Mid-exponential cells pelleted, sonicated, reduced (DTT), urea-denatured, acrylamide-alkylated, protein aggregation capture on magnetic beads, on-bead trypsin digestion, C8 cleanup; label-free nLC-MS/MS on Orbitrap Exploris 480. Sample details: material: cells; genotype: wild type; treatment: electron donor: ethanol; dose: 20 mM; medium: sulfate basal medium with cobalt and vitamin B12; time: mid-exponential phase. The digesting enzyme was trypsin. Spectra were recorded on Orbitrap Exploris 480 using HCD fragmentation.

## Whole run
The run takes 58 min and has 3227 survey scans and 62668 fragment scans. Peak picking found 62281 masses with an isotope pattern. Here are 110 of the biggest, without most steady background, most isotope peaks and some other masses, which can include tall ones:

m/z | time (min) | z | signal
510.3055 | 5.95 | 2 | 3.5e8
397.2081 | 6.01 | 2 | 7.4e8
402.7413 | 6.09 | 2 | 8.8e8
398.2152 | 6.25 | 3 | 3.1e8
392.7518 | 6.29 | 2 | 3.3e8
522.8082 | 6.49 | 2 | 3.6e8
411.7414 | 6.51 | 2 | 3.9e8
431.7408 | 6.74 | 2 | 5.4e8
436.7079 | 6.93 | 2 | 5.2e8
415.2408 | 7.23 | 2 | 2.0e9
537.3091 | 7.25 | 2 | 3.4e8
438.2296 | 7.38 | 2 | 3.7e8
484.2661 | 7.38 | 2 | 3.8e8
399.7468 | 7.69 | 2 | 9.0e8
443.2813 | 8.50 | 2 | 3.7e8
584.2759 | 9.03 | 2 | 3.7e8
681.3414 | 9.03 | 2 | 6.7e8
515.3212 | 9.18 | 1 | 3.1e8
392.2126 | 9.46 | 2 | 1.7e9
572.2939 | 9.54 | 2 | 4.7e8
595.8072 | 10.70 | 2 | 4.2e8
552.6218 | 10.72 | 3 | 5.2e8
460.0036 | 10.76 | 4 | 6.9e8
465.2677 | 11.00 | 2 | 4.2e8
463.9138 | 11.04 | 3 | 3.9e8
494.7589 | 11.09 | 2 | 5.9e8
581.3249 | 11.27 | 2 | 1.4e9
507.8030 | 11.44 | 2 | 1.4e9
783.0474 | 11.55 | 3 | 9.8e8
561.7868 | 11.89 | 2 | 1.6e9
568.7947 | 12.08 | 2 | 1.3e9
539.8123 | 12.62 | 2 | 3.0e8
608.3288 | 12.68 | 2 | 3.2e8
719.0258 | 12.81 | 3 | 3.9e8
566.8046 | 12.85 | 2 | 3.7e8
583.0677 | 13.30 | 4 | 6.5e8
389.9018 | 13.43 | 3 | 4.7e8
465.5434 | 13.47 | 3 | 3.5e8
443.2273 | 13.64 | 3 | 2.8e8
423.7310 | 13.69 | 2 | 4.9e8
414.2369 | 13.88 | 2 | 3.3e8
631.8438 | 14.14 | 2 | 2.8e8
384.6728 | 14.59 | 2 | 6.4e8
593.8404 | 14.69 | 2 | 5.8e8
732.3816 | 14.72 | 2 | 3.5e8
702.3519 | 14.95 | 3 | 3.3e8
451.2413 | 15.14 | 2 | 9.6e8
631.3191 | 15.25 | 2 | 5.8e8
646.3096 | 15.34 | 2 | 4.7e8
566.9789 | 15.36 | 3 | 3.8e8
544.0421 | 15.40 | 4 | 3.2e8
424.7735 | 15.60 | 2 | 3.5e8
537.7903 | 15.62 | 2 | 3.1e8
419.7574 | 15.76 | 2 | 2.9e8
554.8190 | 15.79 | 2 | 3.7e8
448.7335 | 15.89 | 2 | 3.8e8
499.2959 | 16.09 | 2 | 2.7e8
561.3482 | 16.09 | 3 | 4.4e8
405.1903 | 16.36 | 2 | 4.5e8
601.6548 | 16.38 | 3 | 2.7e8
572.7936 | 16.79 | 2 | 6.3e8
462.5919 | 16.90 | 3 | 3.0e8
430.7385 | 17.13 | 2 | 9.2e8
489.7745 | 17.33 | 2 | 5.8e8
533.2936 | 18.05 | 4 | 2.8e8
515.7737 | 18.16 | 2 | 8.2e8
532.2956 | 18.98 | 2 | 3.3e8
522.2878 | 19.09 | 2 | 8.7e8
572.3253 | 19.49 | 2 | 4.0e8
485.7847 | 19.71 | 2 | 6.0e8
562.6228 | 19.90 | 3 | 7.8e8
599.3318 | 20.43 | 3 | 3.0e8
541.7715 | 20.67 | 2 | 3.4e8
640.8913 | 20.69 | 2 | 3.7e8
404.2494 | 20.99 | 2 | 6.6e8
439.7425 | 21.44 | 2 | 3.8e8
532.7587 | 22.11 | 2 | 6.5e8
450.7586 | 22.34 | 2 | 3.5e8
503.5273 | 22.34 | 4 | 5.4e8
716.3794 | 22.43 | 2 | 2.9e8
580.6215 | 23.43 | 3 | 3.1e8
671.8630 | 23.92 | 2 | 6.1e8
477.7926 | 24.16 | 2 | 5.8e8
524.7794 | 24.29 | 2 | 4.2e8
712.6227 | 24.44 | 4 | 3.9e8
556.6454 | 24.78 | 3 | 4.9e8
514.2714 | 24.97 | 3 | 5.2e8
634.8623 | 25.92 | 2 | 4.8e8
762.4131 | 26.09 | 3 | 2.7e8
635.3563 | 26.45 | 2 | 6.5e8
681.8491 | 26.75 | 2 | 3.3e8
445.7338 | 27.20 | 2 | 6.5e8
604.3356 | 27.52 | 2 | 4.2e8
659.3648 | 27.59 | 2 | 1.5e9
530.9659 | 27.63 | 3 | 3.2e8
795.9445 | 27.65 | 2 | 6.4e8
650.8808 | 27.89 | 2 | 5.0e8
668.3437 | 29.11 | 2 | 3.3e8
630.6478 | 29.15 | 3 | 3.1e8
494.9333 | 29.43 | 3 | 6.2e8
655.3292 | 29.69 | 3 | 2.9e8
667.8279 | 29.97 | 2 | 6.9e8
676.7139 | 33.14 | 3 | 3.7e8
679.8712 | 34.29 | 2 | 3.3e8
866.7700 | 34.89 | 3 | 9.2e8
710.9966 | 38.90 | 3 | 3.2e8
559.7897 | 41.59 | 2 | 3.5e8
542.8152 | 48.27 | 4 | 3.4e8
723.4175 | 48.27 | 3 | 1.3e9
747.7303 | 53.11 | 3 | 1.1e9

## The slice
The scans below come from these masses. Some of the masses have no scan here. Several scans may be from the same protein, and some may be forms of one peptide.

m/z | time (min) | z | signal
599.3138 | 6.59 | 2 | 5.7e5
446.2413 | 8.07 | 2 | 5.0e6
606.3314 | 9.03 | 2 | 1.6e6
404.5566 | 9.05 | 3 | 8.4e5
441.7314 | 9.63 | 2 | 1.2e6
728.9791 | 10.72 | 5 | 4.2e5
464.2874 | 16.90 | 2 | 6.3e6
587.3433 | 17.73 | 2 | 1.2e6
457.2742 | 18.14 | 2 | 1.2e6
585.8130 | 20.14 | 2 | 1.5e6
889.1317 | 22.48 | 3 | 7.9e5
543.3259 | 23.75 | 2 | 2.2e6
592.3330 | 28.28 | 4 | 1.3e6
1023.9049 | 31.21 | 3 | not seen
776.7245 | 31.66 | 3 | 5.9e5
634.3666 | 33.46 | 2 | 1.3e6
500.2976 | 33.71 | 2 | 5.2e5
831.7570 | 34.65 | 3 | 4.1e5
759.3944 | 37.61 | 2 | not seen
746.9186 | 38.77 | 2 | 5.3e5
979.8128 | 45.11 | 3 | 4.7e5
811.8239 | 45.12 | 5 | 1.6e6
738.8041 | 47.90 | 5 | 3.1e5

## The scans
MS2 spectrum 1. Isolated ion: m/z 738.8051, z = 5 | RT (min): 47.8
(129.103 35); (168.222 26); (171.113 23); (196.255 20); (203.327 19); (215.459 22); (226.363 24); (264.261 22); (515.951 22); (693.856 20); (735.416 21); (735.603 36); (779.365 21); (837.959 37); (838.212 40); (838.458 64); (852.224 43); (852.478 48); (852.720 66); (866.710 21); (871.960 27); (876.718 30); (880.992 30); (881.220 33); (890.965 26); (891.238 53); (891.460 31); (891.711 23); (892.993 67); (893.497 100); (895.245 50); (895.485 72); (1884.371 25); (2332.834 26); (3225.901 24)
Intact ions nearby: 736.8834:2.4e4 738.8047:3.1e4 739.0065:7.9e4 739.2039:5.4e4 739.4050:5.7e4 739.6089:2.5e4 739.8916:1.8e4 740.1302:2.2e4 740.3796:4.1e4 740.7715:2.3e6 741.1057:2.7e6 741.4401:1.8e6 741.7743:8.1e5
Rank 1: unknown

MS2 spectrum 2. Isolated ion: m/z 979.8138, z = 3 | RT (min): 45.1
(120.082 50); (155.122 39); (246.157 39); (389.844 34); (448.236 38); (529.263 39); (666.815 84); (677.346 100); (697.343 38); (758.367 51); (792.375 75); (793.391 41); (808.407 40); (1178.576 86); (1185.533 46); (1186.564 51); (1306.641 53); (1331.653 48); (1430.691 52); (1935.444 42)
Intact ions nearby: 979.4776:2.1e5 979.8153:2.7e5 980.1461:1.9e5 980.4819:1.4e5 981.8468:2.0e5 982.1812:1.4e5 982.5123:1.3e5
Rank 1: DAAPARDPFENFVTVQSLWDTQMAAR picked at isotope +1 - fair, 70%; else DAAPARDPFEN(+0.98)FVTVQSLWDTQMAAR - speculative, 20%
Assigned peaks, taking the likeliest candidate: 120.08 is imm F | 246.16 is y2 | 448.24 is y4 | 677.35 is y6 | 697.34 is b7 | 792.38 is y7 | 1178.58 is y10 | 1306.64 is y11 | 1331.65 is y23-NH3²⁺ | 1430.69 is b13

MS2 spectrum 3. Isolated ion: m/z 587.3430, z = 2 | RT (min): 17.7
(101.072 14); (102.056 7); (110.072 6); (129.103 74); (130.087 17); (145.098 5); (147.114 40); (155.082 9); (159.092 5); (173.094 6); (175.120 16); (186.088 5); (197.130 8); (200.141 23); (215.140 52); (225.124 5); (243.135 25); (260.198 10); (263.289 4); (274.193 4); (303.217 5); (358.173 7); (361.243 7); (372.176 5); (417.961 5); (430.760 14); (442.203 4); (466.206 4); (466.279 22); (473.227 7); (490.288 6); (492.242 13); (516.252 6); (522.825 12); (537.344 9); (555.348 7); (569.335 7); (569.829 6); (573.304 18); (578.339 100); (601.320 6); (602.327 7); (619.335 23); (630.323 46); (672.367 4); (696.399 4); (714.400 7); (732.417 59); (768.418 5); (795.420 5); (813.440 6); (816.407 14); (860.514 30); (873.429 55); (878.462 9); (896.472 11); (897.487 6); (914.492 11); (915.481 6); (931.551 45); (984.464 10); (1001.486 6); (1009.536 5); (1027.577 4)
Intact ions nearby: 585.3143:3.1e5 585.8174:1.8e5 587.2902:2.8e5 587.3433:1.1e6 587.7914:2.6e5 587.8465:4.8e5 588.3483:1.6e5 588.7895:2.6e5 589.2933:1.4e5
Rank 1: ELAKLEETIK - firm, 99%
Assigned peaks: 102.06 is a1 | 129.10 is y1-H2O | 130.09 is y1-NH3 | 147.11 is y1 | 200.14 is int(AK) | 215.14 is a2 | 225.12 is b2-H2O | 243.14 is b2 | 260.20 is y2 | 361.24 is y3 | 372.18 is int(LEE) | 430.76 is y7²⁺ | 466.28 is y8²⁺ | 473.23 is int(LEET) | 490.29 is y4 | 522.83 is y9²⁺ | 537.34 is b5-H2O | 555.35 is b5 | 578.34 is parent-H2O²⁺ | 601.32 is y5-H2O | 619.34 is y5 | 714.40 is y6-H2O | 732.42 is y6 | 813.44 is b7 | 860.51 is y7 | 896.47 is b8-H2O | 914.49 is b8 | 931.55 is y8 | 1027.58 is b9
Probable co-eluting peptide: ATQGWGPDSVR, charge 2, m/z 587.29; its peaks: 173.09 is b2 | 175.12 is y1 | 358.17 is b4 | 573.30 is y5 | 630.32 is y6 | 816.41 is y7 | 873.43 is y8 | 1001.49 is y9

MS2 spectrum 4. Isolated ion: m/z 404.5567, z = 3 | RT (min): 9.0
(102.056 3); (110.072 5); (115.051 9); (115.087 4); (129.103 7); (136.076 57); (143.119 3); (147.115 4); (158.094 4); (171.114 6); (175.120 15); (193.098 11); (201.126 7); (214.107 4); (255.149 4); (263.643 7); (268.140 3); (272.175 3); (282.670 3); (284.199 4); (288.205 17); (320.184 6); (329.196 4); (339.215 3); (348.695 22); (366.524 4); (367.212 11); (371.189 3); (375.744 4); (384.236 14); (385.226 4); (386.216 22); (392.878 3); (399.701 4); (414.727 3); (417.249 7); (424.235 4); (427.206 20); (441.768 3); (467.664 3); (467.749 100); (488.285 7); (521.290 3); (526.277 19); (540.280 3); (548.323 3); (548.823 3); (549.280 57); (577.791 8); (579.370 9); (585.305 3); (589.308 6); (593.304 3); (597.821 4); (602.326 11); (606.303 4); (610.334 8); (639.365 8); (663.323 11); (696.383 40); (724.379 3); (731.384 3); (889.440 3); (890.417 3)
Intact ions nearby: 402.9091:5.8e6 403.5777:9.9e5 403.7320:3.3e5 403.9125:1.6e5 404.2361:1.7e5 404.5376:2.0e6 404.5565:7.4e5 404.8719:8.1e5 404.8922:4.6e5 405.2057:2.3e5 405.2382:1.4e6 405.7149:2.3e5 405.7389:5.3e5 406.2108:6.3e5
Rank 1: QRVPENAEIR - firm, 99%
Assigned peaks: 102.06 is imm E | 158.09 is y1-NH3 | 175.12 is y1 | 268.14 is b2-NH3 | 288.21 is y2 | 367.21 is b3-NH3 | 384.24 is b3 | 417.25 is y3 | 488.29 is y4 | 585.31 is y5-NH3 | 593.30 is b5-NH3 | 602.33 is y5 | 610.33 is b5 | 696.38 is a6 | 724.38 is b6

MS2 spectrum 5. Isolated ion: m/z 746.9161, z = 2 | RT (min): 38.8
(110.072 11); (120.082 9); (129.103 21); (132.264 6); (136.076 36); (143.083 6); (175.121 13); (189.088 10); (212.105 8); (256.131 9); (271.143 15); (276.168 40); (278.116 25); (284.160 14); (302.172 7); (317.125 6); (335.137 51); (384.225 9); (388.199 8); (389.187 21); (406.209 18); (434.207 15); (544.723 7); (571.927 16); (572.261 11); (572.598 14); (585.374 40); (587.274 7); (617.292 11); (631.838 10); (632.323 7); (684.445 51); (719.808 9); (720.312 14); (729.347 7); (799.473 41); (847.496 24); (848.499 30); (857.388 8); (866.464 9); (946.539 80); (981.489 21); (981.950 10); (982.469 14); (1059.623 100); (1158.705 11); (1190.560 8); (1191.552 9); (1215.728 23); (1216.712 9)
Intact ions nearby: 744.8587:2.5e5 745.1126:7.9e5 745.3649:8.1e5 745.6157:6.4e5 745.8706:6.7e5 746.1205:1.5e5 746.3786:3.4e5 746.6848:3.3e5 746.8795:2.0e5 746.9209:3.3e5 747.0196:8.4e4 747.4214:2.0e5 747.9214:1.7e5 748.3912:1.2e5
Rank 1: YNGVLFDVPTLVR - firm, 99%
Assigned peaks: 120.08 is imm F | 136.08 is imm Y | 175.12 is y1 | 271.14 is int(NGV) | 278.12 is b2 | 317.13 is b3-H2O | 335.14 is b3 | 384.23 is int(NGVL) | 406.21 is a4 | 434.21 is b4 | 585.37 is y5 | 684.45 is y6 | 799.47 is y7 | 946.54 is y8 | 1059.62 is y9 | 1158.71 is y10 | 1215.73 is y11

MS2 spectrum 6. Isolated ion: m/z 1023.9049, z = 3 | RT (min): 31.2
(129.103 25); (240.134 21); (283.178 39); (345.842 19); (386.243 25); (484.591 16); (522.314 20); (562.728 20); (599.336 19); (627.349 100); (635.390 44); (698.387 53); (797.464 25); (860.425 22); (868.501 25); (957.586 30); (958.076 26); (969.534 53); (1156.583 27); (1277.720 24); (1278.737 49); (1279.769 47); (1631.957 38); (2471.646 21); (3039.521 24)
Rank 1: LGMTLTQDQPAPGKPAALPLVTAVAPGSPAAK picked at isotope +1 - good, 85%
Assigned peaks: 129.10 is y1-H2O | 240.13 is int(PAA) | 283.18 is int(PGK) | 386.24 is y4 | 599.34 is b6-H2O | 627.35 is y7 | 698.39 is y8 | 797.46 is y9 | 860.43 is b8 | 868.50 is y10 | 969.53 is y11 | 1156.58 is b11 | 1278.74 is y14

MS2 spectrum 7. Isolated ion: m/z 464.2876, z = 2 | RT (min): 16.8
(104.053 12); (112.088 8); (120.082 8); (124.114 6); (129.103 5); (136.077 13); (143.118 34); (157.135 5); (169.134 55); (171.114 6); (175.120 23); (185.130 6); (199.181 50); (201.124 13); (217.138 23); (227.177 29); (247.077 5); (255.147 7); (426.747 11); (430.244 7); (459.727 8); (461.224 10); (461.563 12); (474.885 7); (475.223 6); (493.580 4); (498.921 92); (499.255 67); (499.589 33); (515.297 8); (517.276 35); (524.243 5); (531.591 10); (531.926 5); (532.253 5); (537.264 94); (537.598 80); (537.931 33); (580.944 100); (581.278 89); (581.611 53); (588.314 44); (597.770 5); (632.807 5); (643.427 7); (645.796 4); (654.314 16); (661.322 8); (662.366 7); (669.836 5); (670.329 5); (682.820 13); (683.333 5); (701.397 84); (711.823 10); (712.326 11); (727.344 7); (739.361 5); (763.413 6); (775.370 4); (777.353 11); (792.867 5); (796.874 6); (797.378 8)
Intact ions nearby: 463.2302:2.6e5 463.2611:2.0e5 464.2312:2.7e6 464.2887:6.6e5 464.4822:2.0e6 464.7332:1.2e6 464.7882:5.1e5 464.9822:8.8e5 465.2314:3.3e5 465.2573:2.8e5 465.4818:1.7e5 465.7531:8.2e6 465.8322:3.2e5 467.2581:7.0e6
Rank 1: LILASASPR - firm, 99%
Assigned peaks: 112.09 is imm R-NH3 | 175.12 is y1 | 199.18 is a2 | 227.18 is b2 | 255.15 is y2-NH3 | 430.24 is y4 | 517.28 is y5 | 588.31 is y6 | 701.40 is y7

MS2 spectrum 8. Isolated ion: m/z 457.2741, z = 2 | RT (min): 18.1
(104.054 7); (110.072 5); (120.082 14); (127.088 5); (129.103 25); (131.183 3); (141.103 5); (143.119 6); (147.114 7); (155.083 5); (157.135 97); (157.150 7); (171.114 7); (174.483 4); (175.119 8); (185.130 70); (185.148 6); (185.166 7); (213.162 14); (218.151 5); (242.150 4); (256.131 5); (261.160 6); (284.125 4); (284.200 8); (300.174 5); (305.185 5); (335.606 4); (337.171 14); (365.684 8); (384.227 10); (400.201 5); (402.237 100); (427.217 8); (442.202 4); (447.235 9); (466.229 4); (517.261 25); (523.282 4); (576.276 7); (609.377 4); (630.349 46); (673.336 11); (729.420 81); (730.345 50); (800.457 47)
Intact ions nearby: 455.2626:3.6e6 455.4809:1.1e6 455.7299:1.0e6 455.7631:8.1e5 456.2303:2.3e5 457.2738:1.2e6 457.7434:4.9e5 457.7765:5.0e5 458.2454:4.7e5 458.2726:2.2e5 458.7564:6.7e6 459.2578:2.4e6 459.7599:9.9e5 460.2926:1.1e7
Rank 1: LAVLDPSAK - firm, 99%
Assigned peaks: 129.10 is y1-H2O | 143.12 is int(AV-CO) | 147.11 is y1 | 157.14 is a2 | 171.11 is int(AV) | 185.13 is b2 | 185.17 is int(VL-CO) | 213.16 is int(VL) | 218.15 is y2 | 256.13 is int(PSA) | 284.20 is b3 | 305.19 is y3 | 384.23 is y4-H2O | 402.24 is y4 | 517.26 is y5 | 630.35 is y6 | 729.42 is y7 | 800.46 is y8

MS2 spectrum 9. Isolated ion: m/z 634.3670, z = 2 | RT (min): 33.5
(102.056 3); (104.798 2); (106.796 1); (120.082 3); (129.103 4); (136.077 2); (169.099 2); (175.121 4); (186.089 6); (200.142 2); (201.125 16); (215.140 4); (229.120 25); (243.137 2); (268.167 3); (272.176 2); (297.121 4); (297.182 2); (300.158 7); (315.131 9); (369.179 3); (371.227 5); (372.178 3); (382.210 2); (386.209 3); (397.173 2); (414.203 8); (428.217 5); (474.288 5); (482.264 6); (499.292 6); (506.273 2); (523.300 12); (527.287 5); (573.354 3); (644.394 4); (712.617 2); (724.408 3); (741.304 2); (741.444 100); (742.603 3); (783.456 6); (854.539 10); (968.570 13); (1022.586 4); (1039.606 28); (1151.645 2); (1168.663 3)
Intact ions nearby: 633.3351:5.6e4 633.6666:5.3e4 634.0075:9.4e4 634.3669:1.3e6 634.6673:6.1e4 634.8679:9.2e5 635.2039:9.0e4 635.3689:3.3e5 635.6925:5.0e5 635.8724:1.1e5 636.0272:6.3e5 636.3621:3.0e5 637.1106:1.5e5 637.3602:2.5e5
Rank 1: VEANLPAVLWR - firm, 99%
Assigned peaks: 102.06 is imm E | 169.10 is int(PA) | 175.12 is y1 | 186.09 is int(AN) | 201.13 is a2 | 229.12 is b2 | 268.17 is int(PAV) | 297.12 is int(EAN-H2O) | 300.16 is b3 | 315.13 is int(EAN) | 371.23 is y6²⁺ | 386.21 is a4 | 397.17 is b4-NH3 | 414.20 is b4 | 428.22 is int(EANL) | 474.29 is y3 | 499.29 is a5 | 527.29 is b5 | 573.35 is y4 | 644.39 is y5 | 724.41 is y6-NH3 | 741.44 is y6 | 854.54 is y7 | 968.57 is y8 | 1022.59 is y9-NH3 | 1039.61 is y9 | 1151.65 is y10-NH3 | 1168.66 is y10

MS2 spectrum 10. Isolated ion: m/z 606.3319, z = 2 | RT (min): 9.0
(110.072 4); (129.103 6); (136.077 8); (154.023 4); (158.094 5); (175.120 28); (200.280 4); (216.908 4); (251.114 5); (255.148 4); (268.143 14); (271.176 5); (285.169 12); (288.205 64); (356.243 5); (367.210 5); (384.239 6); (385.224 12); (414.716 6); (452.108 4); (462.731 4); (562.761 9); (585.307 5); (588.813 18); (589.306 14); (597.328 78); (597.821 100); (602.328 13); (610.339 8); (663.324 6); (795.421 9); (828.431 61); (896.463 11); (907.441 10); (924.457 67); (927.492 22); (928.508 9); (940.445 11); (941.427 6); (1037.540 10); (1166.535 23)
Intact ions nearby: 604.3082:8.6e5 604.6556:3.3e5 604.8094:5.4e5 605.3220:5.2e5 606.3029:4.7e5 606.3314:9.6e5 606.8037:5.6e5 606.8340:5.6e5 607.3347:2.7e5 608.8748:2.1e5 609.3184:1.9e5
The same neutral mass as scan 4, in a different charge state and at about the same time. The peaks in common include scan 4's b3, b5, y1, y2 and y5.
Rank 1: QRVPENAEIR - firm, 99%
Assigned peaks: 158.09 is y1-NH3 | 175.12 is y1 | 268.14 is b2-NH3 | 271.18 is y2-NH3 | 285.17 is b2 | 288.21 is y2 | 356.24 is a3 | 367.21 is b3-NH3 | 384.24 is b3 | 414.72 is y7²⁺ | 462.73 is b8²⁺ | 585.31 is y5-NH3 | 597.33 is parent-H2O²⁺ | 597.82 is parent-NH3²⁺ | 602.33 is y5 | 610.34 is b5 | 795.42 is b7 | 828.43 is y7 | 896.46 is a8 | 907.44 is b8-NH3 | 924.46 is b8 | 927.49 is y8 | 1037.54 is b9

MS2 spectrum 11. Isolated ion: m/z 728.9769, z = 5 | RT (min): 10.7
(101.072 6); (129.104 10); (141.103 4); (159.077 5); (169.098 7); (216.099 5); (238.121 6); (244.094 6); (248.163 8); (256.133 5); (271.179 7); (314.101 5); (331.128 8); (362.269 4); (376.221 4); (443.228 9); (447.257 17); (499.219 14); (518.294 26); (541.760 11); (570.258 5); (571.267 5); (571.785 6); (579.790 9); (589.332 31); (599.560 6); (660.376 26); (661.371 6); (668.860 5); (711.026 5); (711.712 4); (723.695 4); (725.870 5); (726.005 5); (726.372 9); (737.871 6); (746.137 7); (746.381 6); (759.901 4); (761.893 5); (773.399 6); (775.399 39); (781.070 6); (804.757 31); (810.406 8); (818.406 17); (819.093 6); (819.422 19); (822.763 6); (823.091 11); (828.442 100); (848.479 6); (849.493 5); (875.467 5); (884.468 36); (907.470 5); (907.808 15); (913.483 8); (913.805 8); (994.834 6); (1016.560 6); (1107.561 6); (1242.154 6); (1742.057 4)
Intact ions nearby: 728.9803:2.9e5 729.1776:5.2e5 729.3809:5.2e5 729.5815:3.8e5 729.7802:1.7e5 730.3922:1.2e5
Rank 1: KAAPQENAKPAQTDANPQNRPLAAPASQDAAAAQTK - good, 90%
Assigned peaks: 101.07 is imm Q | 129.10 is y1-H2O | 141.10 is int(AP-CO) | 159.08 is int(AS) | 169.10 is int(AP) | 216.10 is int(SQ) | 238.12 is int(PAS-H2O) | 244.09 is int(EN) | 248.16 is y2 | 256.13 is int(PAS) | 271.18 is b3 | 331.13 is int(SQD) | 376.22 is y3 | 443.23 is y9-H2O²⁺ | 447.26 is y4 | 499.22 is int(PASQD) | 518.29 is y5 | 570.26 is int(PASQDA) | 571.27 is y12-NH3²⁺ | 579.79 is y12²⁺ | 589.33 is y6 | 660.38 is y7 | 711.03 is b20³⁺ | 725.87 is b14²⁺ | 775.40 is y8 | 781.07 is b22³⁺ | 804.76 is b23³⁺ | 810.41 is b8 | 818.41 is b16²⁺ | 828.44 is b24³⁺ | 884.47 is b26³⁺ | 913.48 is b27³⁺ | 1242.15 is b24²⁺

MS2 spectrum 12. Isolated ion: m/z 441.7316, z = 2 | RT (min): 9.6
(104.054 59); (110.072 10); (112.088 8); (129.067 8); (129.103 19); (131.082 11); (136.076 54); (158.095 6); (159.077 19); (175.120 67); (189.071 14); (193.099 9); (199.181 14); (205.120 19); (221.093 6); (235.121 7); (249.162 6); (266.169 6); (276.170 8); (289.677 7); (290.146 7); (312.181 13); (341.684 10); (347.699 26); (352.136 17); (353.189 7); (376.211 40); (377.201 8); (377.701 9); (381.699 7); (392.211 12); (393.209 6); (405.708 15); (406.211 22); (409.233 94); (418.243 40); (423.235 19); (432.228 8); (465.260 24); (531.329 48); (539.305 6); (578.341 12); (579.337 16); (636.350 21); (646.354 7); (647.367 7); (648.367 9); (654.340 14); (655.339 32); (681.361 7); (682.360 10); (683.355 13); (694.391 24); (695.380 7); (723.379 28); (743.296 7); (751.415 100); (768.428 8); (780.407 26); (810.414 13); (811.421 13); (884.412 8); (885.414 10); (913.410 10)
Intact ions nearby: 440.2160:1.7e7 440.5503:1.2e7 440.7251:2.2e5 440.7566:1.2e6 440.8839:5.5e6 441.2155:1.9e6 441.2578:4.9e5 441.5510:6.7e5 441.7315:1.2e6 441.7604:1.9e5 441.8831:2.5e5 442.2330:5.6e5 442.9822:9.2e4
Rank 1: MGYLKDR - firm, 99%
Assigned peaks: 104.05 is imm M | 112.09 is imm R-NH3 | 136.08 is imm Y | 158.10 is y1-NH3 | 175.12 is y1 | 189.07 is b2 | 193.10 is int(GY-CO) | 221.09 is int(GY) | 266.17 is y4²⁺ | 290.15 is y2 | 347.70 is y5²⁺ | 352.14 is b3 | 376.21 is y6²⁺ | 418.24 is y3 | 531.33 is y4 | 694.39 is y5 | 751.42 is y6

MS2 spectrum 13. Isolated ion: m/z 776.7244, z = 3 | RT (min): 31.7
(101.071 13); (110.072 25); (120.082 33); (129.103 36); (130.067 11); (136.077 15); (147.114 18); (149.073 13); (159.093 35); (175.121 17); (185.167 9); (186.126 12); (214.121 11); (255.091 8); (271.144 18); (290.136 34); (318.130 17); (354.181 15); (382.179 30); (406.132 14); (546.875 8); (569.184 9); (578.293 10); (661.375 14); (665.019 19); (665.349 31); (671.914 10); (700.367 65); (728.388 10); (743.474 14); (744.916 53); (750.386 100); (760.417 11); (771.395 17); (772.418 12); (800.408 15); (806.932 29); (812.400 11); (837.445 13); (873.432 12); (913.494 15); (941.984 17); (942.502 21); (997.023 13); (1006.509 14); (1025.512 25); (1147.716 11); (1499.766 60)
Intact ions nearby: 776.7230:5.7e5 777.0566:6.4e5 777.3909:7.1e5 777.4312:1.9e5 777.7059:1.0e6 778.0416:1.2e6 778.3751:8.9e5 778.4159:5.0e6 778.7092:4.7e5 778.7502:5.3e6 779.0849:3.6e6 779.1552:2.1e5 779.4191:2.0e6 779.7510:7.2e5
Rank 1: WMQGGGVIPTYLSTHPGLEER - good, 90%
Assigned peaks: 101.07 is imm Q | 110.07 is imm H | 136.08 is imm Y | 159.09 is imm W | 175.12 is y1 | 214.12 is int(GGV) | 271.14 is int(GGGV) | 290.14 is a2 | 318.13 is b2 | 700.37 is y6 | 750.39 is y13²⁺ | 806.93 is y14²⁺ | 997.02 is y19-H2O²⁺ | 1025.51 is y9 | 1499.77 is y13

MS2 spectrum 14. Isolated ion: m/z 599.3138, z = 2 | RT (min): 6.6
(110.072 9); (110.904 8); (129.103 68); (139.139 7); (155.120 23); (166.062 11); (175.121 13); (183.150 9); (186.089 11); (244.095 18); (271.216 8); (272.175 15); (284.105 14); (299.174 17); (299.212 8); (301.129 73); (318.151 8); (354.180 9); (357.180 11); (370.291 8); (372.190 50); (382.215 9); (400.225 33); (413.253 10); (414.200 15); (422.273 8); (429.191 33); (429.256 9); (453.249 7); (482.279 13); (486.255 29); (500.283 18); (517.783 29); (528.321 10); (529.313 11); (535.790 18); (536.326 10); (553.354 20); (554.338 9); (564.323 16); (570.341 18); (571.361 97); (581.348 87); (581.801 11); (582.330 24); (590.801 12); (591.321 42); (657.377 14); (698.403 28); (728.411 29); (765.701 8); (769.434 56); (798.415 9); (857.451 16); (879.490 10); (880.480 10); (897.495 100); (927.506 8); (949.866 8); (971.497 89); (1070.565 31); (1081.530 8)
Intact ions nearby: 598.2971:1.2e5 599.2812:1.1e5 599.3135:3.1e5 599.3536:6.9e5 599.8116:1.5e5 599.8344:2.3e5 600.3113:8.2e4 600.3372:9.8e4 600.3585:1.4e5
Rank 1: YHQAQAVPAGR - firm, 99%
Assigned peaks: 110.07 is imm H | 175.12 is y1 | 299.17 is int(QAV) | 301.13 is b2 | 400.23 is y4 | 429.19 is b3 | 482.28 is y5-NH3 | 517.78 is y10²⁺ | 570.34 is y6 | 590.80 is parent-NH3²⁺ | 698.40 is y7 | 769.43 is y8 | 880.48 is y9-NH3 | 897.50 is y9

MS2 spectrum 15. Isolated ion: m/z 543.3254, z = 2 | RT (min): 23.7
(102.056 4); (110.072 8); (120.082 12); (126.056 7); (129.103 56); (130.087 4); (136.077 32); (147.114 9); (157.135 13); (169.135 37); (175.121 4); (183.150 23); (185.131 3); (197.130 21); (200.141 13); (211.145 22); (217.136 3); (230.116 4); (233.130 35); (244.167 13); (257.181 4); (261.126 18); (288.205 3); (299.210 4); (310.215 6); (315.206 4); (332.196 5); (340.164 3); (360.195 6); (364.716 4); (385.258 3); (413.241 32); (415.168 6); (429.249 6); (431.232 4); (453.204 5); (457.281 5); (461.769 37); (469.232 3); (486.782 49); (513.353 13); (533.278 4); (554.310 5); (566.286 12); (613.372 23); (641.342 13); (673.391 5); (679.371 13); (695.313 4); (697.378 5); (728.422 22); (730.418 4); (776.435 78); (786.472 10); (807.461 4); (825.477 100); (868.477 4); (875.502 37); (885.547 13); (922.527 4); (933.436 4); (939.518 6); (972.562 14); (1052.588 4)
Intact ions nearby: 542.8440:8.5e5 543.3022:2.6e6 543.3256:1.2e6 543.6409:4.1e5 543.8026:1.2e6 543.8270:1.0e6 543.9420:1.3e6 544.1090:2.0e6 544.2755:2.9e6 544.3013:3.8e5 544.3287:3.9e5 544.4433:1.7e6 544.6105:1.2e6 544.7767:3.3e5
Rank 1: LPVYALNAPK - firm, 99%
Assigned peaks: 129.10 is y1-H2O | 130.09 is y1-NH3 | 136.08 is imm Y | 147.11 is y1 | 183.15 is a2 | 211.15 is b2 | 244.17 is y2 | 310.22 is b3 | 315.21 is y3 | 360.20 is int(PVY) | 429.25 is y4 | 431.23 is int(PVYA) | 486.78 is y9²⁺ | 613.37 is y6 | 776.44 is y7 | 875.50 is y8 | 972.56 is y9

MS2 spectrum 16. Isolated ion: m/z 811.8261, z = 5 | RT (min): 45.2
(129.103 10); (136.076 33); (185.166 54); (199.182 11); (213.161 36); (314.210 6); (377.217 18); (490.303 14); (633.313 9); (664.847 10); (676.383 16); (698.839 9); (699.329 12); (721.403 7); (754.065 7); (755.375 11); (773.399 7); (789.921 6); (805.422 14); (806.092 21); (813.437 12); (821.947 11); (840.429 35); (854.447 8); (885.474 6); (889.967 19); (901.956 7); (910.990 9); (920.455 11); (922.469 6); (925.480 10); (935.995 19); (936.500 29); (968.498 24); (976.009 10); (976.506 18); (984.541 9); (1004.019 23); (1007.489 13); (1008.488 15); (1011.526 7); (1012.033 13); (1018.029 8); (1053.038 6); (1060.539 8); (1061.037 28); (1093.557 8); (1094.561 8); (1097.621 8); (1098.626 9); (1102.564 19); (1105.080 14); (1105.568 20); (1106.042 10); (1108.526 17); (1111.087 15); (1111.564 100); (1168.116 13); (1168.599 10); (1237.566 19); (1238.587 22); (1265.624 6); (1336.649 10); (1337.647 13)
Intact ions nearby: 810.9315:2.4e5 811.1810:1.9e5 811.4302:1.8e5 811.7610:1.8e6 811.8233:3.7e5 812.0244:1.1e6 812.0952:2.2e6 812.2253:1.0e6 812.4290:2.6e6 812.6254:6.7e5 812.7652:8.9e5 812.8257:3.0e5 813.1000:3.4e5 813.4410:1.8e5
Rank 1: not identified
Several fragments fit a peptide of similar m/z: VLTNADLEKIVETSDEWITTR, charge 3, m/z 811.76; its peaks: 213.16 is b2 | 314.21 is b3 | 377.22 is y3 | 805.42 is y6 | 984.54 is b9 | 1097.62 is b10 | 1108.53 is y9 | 1237.57 is y10

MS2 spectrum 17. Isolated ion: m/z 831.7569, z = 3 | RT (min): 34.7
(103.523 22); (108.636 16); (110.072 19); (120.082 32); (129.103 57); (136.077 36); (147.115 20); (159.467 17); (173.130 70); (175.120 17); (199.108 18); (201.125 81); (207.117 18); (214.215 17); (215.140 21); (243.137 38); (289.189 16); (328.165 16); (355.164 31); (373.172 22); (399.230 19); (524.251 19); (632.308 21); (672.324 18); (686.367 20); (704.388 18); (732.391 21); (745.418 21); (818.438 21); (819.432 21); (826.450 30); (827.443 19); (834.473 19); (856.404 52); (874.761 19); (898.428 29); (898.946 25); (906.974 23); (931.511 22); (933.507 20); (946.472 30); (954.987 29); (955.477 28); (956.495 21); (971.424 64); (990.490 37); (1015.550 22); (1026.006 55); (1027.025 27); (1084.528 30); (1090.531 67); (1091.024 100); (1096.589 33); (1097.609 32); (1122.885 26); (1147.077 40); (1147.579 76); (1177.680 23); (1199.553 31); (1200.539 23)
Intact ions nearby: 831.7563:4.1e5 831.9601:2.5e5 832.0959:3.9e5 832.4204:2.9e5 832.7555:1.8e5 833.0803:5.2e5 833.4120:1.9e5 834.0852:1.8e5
Rank 1: SLLEAALRQNPTDIDANFEYGR - firm, 99%
Assigned peaks: 120.08 is imm F | 136.08 is imm Y | 173.13 is a2 | 175.12 is y1 | 201.13 is b2 | 524.25 is y4 | 819.43 is b15²⁺ | 856.40 is y7 | 898.43 is y15²⁺ | 946.47 is y16-NH3²⁺ | 954.99 is y16²⁺ | 971.42 is y8 | 990.49 is y17²⁺ | 1026.01 is y18²⁺ | 1084.53 is y9 | 1090.53 is y19²⁺ | 1091.02 is y19²⁺ 13C | 1147.08 is y20²⁺ | 1147.58 is y20²⁺ 13C | 1199.55 is y10

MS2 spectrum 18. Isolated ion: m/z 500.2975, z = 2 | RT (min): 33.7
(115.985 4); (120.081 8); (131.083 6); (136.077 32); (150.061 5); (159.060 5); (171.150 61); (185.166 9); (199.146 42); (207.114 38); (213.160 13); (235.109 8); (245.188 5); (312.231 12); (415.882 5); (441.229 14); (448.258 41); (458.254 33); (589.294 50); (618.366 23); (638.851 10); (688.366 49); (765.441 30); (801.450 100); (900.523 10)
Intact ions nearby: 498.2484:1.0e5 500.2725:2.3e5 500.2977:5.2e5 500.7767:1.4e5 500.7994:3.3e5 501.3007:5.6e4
Rank 1: VVLVMPWR - firm, 99%
Assigned peaks: 171.15 is a2 | 185.17 is int(VL-CO) | 199.15 is b2 | 213.16 is int(VL) | 312.23 is b3 | 441.23 is y3-NH3 | 458.25 is y3 | 589.29 is y4 | 688.37 is y5 | 801.45 is y6 | 900.52 is y7

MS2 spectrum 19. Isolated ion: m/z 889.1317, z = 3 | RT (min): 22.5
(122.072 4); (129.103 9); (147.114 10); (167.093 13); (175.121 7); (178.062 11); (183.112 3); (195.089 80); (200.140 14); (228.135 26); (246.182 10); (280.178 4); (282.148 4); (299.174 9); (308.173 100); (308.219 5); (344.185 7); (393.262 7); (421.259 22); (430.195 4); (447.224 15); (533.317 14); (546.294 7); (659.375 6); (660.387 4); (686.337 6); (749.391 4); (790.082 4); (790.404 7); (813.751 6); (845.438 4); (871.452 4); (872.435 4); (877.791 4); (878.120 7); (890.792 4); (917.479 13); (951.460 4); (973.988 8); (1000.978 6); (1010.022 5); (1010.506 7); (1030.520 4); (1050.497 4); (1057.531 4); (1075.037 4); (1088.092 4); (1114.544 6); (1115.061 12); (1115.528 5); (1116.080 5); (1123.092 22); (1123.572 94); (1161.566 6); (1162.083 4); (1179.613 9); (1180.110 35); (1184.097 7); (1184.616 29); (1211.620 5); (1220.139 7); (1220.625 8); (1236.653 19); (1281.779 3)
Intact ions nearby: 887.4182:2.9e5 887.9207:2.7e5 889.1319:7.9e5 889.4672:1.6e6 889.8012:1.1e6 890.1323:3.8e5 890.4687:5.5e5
Rank 1: no reliable match

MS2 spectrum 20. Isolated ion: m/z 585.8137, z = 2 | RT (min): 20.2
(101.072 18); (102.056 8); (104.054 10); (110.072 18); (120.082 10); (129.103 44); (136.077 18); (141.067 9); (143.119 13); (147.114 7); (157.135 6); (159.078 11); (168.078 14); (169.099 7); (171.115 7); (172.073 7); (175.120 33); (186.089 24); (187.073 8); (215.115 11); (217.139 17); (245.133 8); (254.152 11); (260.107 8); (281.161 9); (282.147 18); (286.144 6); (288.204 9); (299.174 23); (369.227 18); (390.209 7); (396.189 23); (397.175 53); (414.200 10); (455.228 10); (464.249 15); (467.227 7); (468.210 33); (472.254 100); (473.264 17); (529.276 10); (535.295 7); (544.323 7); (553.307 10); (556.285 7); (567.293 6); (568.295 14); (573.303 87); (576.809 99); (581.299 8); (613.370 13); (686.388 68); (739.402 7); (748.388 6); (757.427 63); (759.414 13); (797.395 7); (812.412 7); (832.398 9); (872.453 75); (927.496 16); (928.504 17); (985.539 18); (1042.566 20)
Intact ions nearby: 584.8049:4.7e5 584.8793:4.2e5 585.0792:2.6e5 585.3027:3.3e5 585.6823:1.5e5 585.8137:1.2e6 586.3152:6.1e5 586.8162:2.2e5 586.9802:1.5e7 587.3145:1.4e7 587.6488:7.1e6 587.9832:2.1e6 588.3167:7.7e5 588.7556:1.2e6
Rank 1: QGLDALTPAER - firm, 99%
Assigned peaks: 101.07 is a1 | 102.06 is imm E | 143.12 is int(GL-CO) | 159.08 is int(DA-CO) | 168.08 is b2-H2O | 169.10 is int(PA) | 171.12 is int(GL) | 175.12 is y1 | 186.09 is b2 | 187.07 is int(DA) | 281.16 is b3-H2O | 282.15 is b3-NH3 | 286.14 is int(GLD) | 299.17 is b3 | 396.19 is b4-H2O | 397.18 is b4-NH3 | 414.20 is b4 | 455.23 is y4-NH3 | 467.23 is b5-H2O | 468.21 is b5-NH3 | 472.25 is y4 | 573.30 is y5 | 576.81 is parent-H2O²⁺ | 581.30 is b6-NH3 | 686.39 is y6 | 757.43 is y7 | 872.45 is y8 | 985.54 is y9 | 1042.57 is y10

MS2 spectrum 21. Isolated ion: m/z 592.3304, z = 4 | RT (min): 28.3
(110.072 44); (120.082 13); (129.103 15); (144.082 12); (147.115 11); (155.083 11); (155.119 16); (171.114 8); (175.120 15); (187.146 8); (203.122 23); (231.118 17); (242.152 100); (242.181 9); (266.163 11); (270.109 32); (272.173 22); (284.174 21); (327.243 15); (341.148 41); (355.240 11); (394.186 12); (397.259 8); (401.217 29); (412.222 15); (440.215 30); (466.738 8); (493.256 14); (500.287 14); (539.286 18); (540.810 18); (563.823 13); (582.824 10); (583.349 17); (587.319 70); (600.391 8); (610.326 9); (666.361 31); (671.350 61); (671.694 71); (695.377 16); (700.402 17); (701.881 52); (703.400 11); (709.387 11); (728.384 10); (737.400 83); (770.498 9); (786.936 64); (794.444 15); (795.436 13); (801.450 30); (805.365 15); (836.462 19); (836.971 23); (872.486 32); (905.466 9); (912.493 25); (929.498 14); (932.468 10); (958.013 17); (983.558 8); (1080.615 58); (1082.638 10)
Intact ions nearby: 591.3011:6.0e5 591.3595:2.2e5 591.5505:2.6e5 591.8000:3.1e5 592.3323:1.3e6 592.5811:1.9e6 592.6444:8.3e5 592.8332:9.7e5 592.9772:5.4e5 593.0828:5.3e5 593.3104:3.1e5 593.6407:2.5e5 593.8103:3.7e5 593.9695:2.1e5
Rank 1: AGLLPGDAVVAAGGHPADTLSVLHK - firm, 99%
Assigned peaks: 110.07 is imm H | 129.10 is y1-H2O | 147.12 is y1 | 155.08 is int(PG) | 171.11 is int(GL) | 242.15 is b3 | 266.16 is y2-H2O | 270.11 is int(PGD) | 284.17 is y2 | 327.24 is a4 | 341.15 is int(PGDA) | 355.24 is b4 | 397.26 is y3 | 440.22 is int(PGDAV) | 539.29 is int(PGDAVV) | 540.81 is y10²⁺ | 666.36 is y13²⁺ | 695.38 is b8 | 701.88 is y14²⁺ | 737.40 is y15²⁺ | 786.94 is y16²⁺ | 794.44 is b9 | 836.46 is y17²⁺ | 836.97 is y17²⁺ 13C | 929.50 is y19²⁺ | 958.01 is y20²⁺ | 983.56 is y9 | 1080.62 is y10

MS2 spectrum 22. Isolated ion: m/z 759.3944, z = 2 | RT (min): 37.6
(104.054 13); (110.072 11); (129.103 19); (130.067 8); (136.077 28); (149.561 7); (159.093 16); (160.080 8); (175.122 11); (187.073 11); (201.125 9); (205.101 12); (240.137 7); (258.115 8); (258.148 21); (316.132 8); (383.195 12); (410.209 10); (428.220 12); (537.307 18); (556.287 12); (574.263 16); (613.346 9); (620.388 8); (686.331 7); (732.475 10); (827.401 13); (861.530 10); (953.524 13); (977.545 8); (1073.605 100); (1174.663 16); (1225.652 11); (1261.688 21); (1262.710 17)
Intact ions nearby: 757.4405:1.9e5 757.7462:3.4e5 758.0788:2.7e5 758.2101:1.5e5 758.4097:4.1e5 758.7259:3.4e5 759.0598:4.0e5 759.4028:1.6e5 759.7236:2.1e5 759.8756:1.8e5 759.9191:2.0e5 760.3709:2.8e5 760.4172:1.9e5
Rank 1: unknown

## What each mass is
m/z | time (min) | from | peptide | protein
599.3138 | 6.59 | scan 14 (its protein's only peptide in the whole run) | YHQAQAVPAGR | GTP cyclohydrolase 1 type 2 homolog (A0A4P6HJ34) (rests on one peptide)
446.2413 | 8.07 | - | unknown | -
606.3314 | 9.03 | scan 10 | QRVPENAEIR | Peptidase M48 (A0A4P6HPC3)
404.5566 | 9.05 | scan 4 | QRVPENAEIR | Peptidase M48 (A0A4P6HPC3)
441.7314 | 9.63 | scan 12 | MGYLKDR | Peptidase M48 (A0A4P6HPC3)
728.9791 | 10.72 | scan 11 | KAAPQENAKPAQTDANPQNRPLAAPASQDAAAAQTK | Iron-regulated protein (A0A4P6HIW5)
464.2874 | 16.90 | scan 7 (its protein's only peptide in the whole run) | LILASASPR | dTTP/UTP pyrophosphatase (A0A4P6HJ33) (rests on one peptide)
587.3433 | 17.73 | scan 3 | ELAKLEETIK | Peptidase M48 (A0A4P6HPC3)
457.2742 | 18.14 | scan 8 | LAVLDPSAK | Iron-regulated protein (A0A4P6HIW5)
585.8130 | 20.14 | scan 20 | QGLDALTPAER | Iron-regulated protein (A0A4P6HIW5)
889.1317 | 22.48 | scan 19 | unknown | -
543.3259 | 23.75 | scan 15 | LPVYALNAPK | Iron-regulated protein (A0A4P6HIW5)
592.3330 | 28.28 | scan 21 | AGLLPGDAVVAAGGHPADTLSVLHK | Iron-regulated protein (A0A4P6HIW5)
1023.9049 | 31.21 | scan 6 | LGMTLTQDQPAPGKPAALPLVTAVAPGSPAAK picked at isotope +1 | Iron-regulated protein (A0A4P6HIW5)
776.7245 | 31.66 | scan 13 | WMQGGGVIPTYLSTHPGLEER | Peptidase M48 (A0A4P6HPC3)
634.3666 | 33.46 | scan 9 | VEANLPAVLWR | PilZ domain-containing protein (A0A4P6HFB0)
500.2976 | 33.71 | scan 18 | VVLVMPWR | Iron-regulated protein (A0A4P6HIW5)
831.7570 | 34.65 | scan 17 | SLLEAALRQNPTDIDANFEYGR | Peptidase M48 (A0A4P6HPC3)
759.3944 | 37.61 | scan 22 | unknown | -
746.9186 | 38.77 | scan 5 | YNGVLFDVPTLVR | PilZ domain-containing protein (A0A4P6HFB0)
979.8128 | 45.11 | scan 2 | DAAPARDPFENFVTVQSLWDTQMAAR picked at isotope +1 (uncertain) | Iron-regulated protein (A0A4P6HIW5)
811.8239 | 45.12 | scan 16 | unknown | -
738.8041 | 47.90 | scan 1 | unknown | -

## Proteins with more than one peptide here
- Scans 2, 6, 8, 11, 15, 18, 20 and 21: 8 peptides of Iron-regulated protein (C3Y92_07675, A0A4P6HIW5, Solidesulfovibrio carbinolicus). These scans cover residues 163-172, 181-191, 221-256, 293-318, 349-365 and 389-445 of its 480 residues.
- Scans 3, 4, 10, 12, 13 and 17: 5 peptides of Peptidase M48 (C3Y92_07035, A0A4P6HPC3, Solidesulfovibrio carbinolicus). These scans cover residues 234-261, 365-386, 406-415 and 467-476 of its 488 residues.
- Scans 5 and 9: 2 peptides of PilZ domain-containing protein (C3Y92_00405, A0A4P6HFB0, Solidesulfovibrio carbinolicus). These scans cover residues 45-57 and 123-133 of its 234 residues.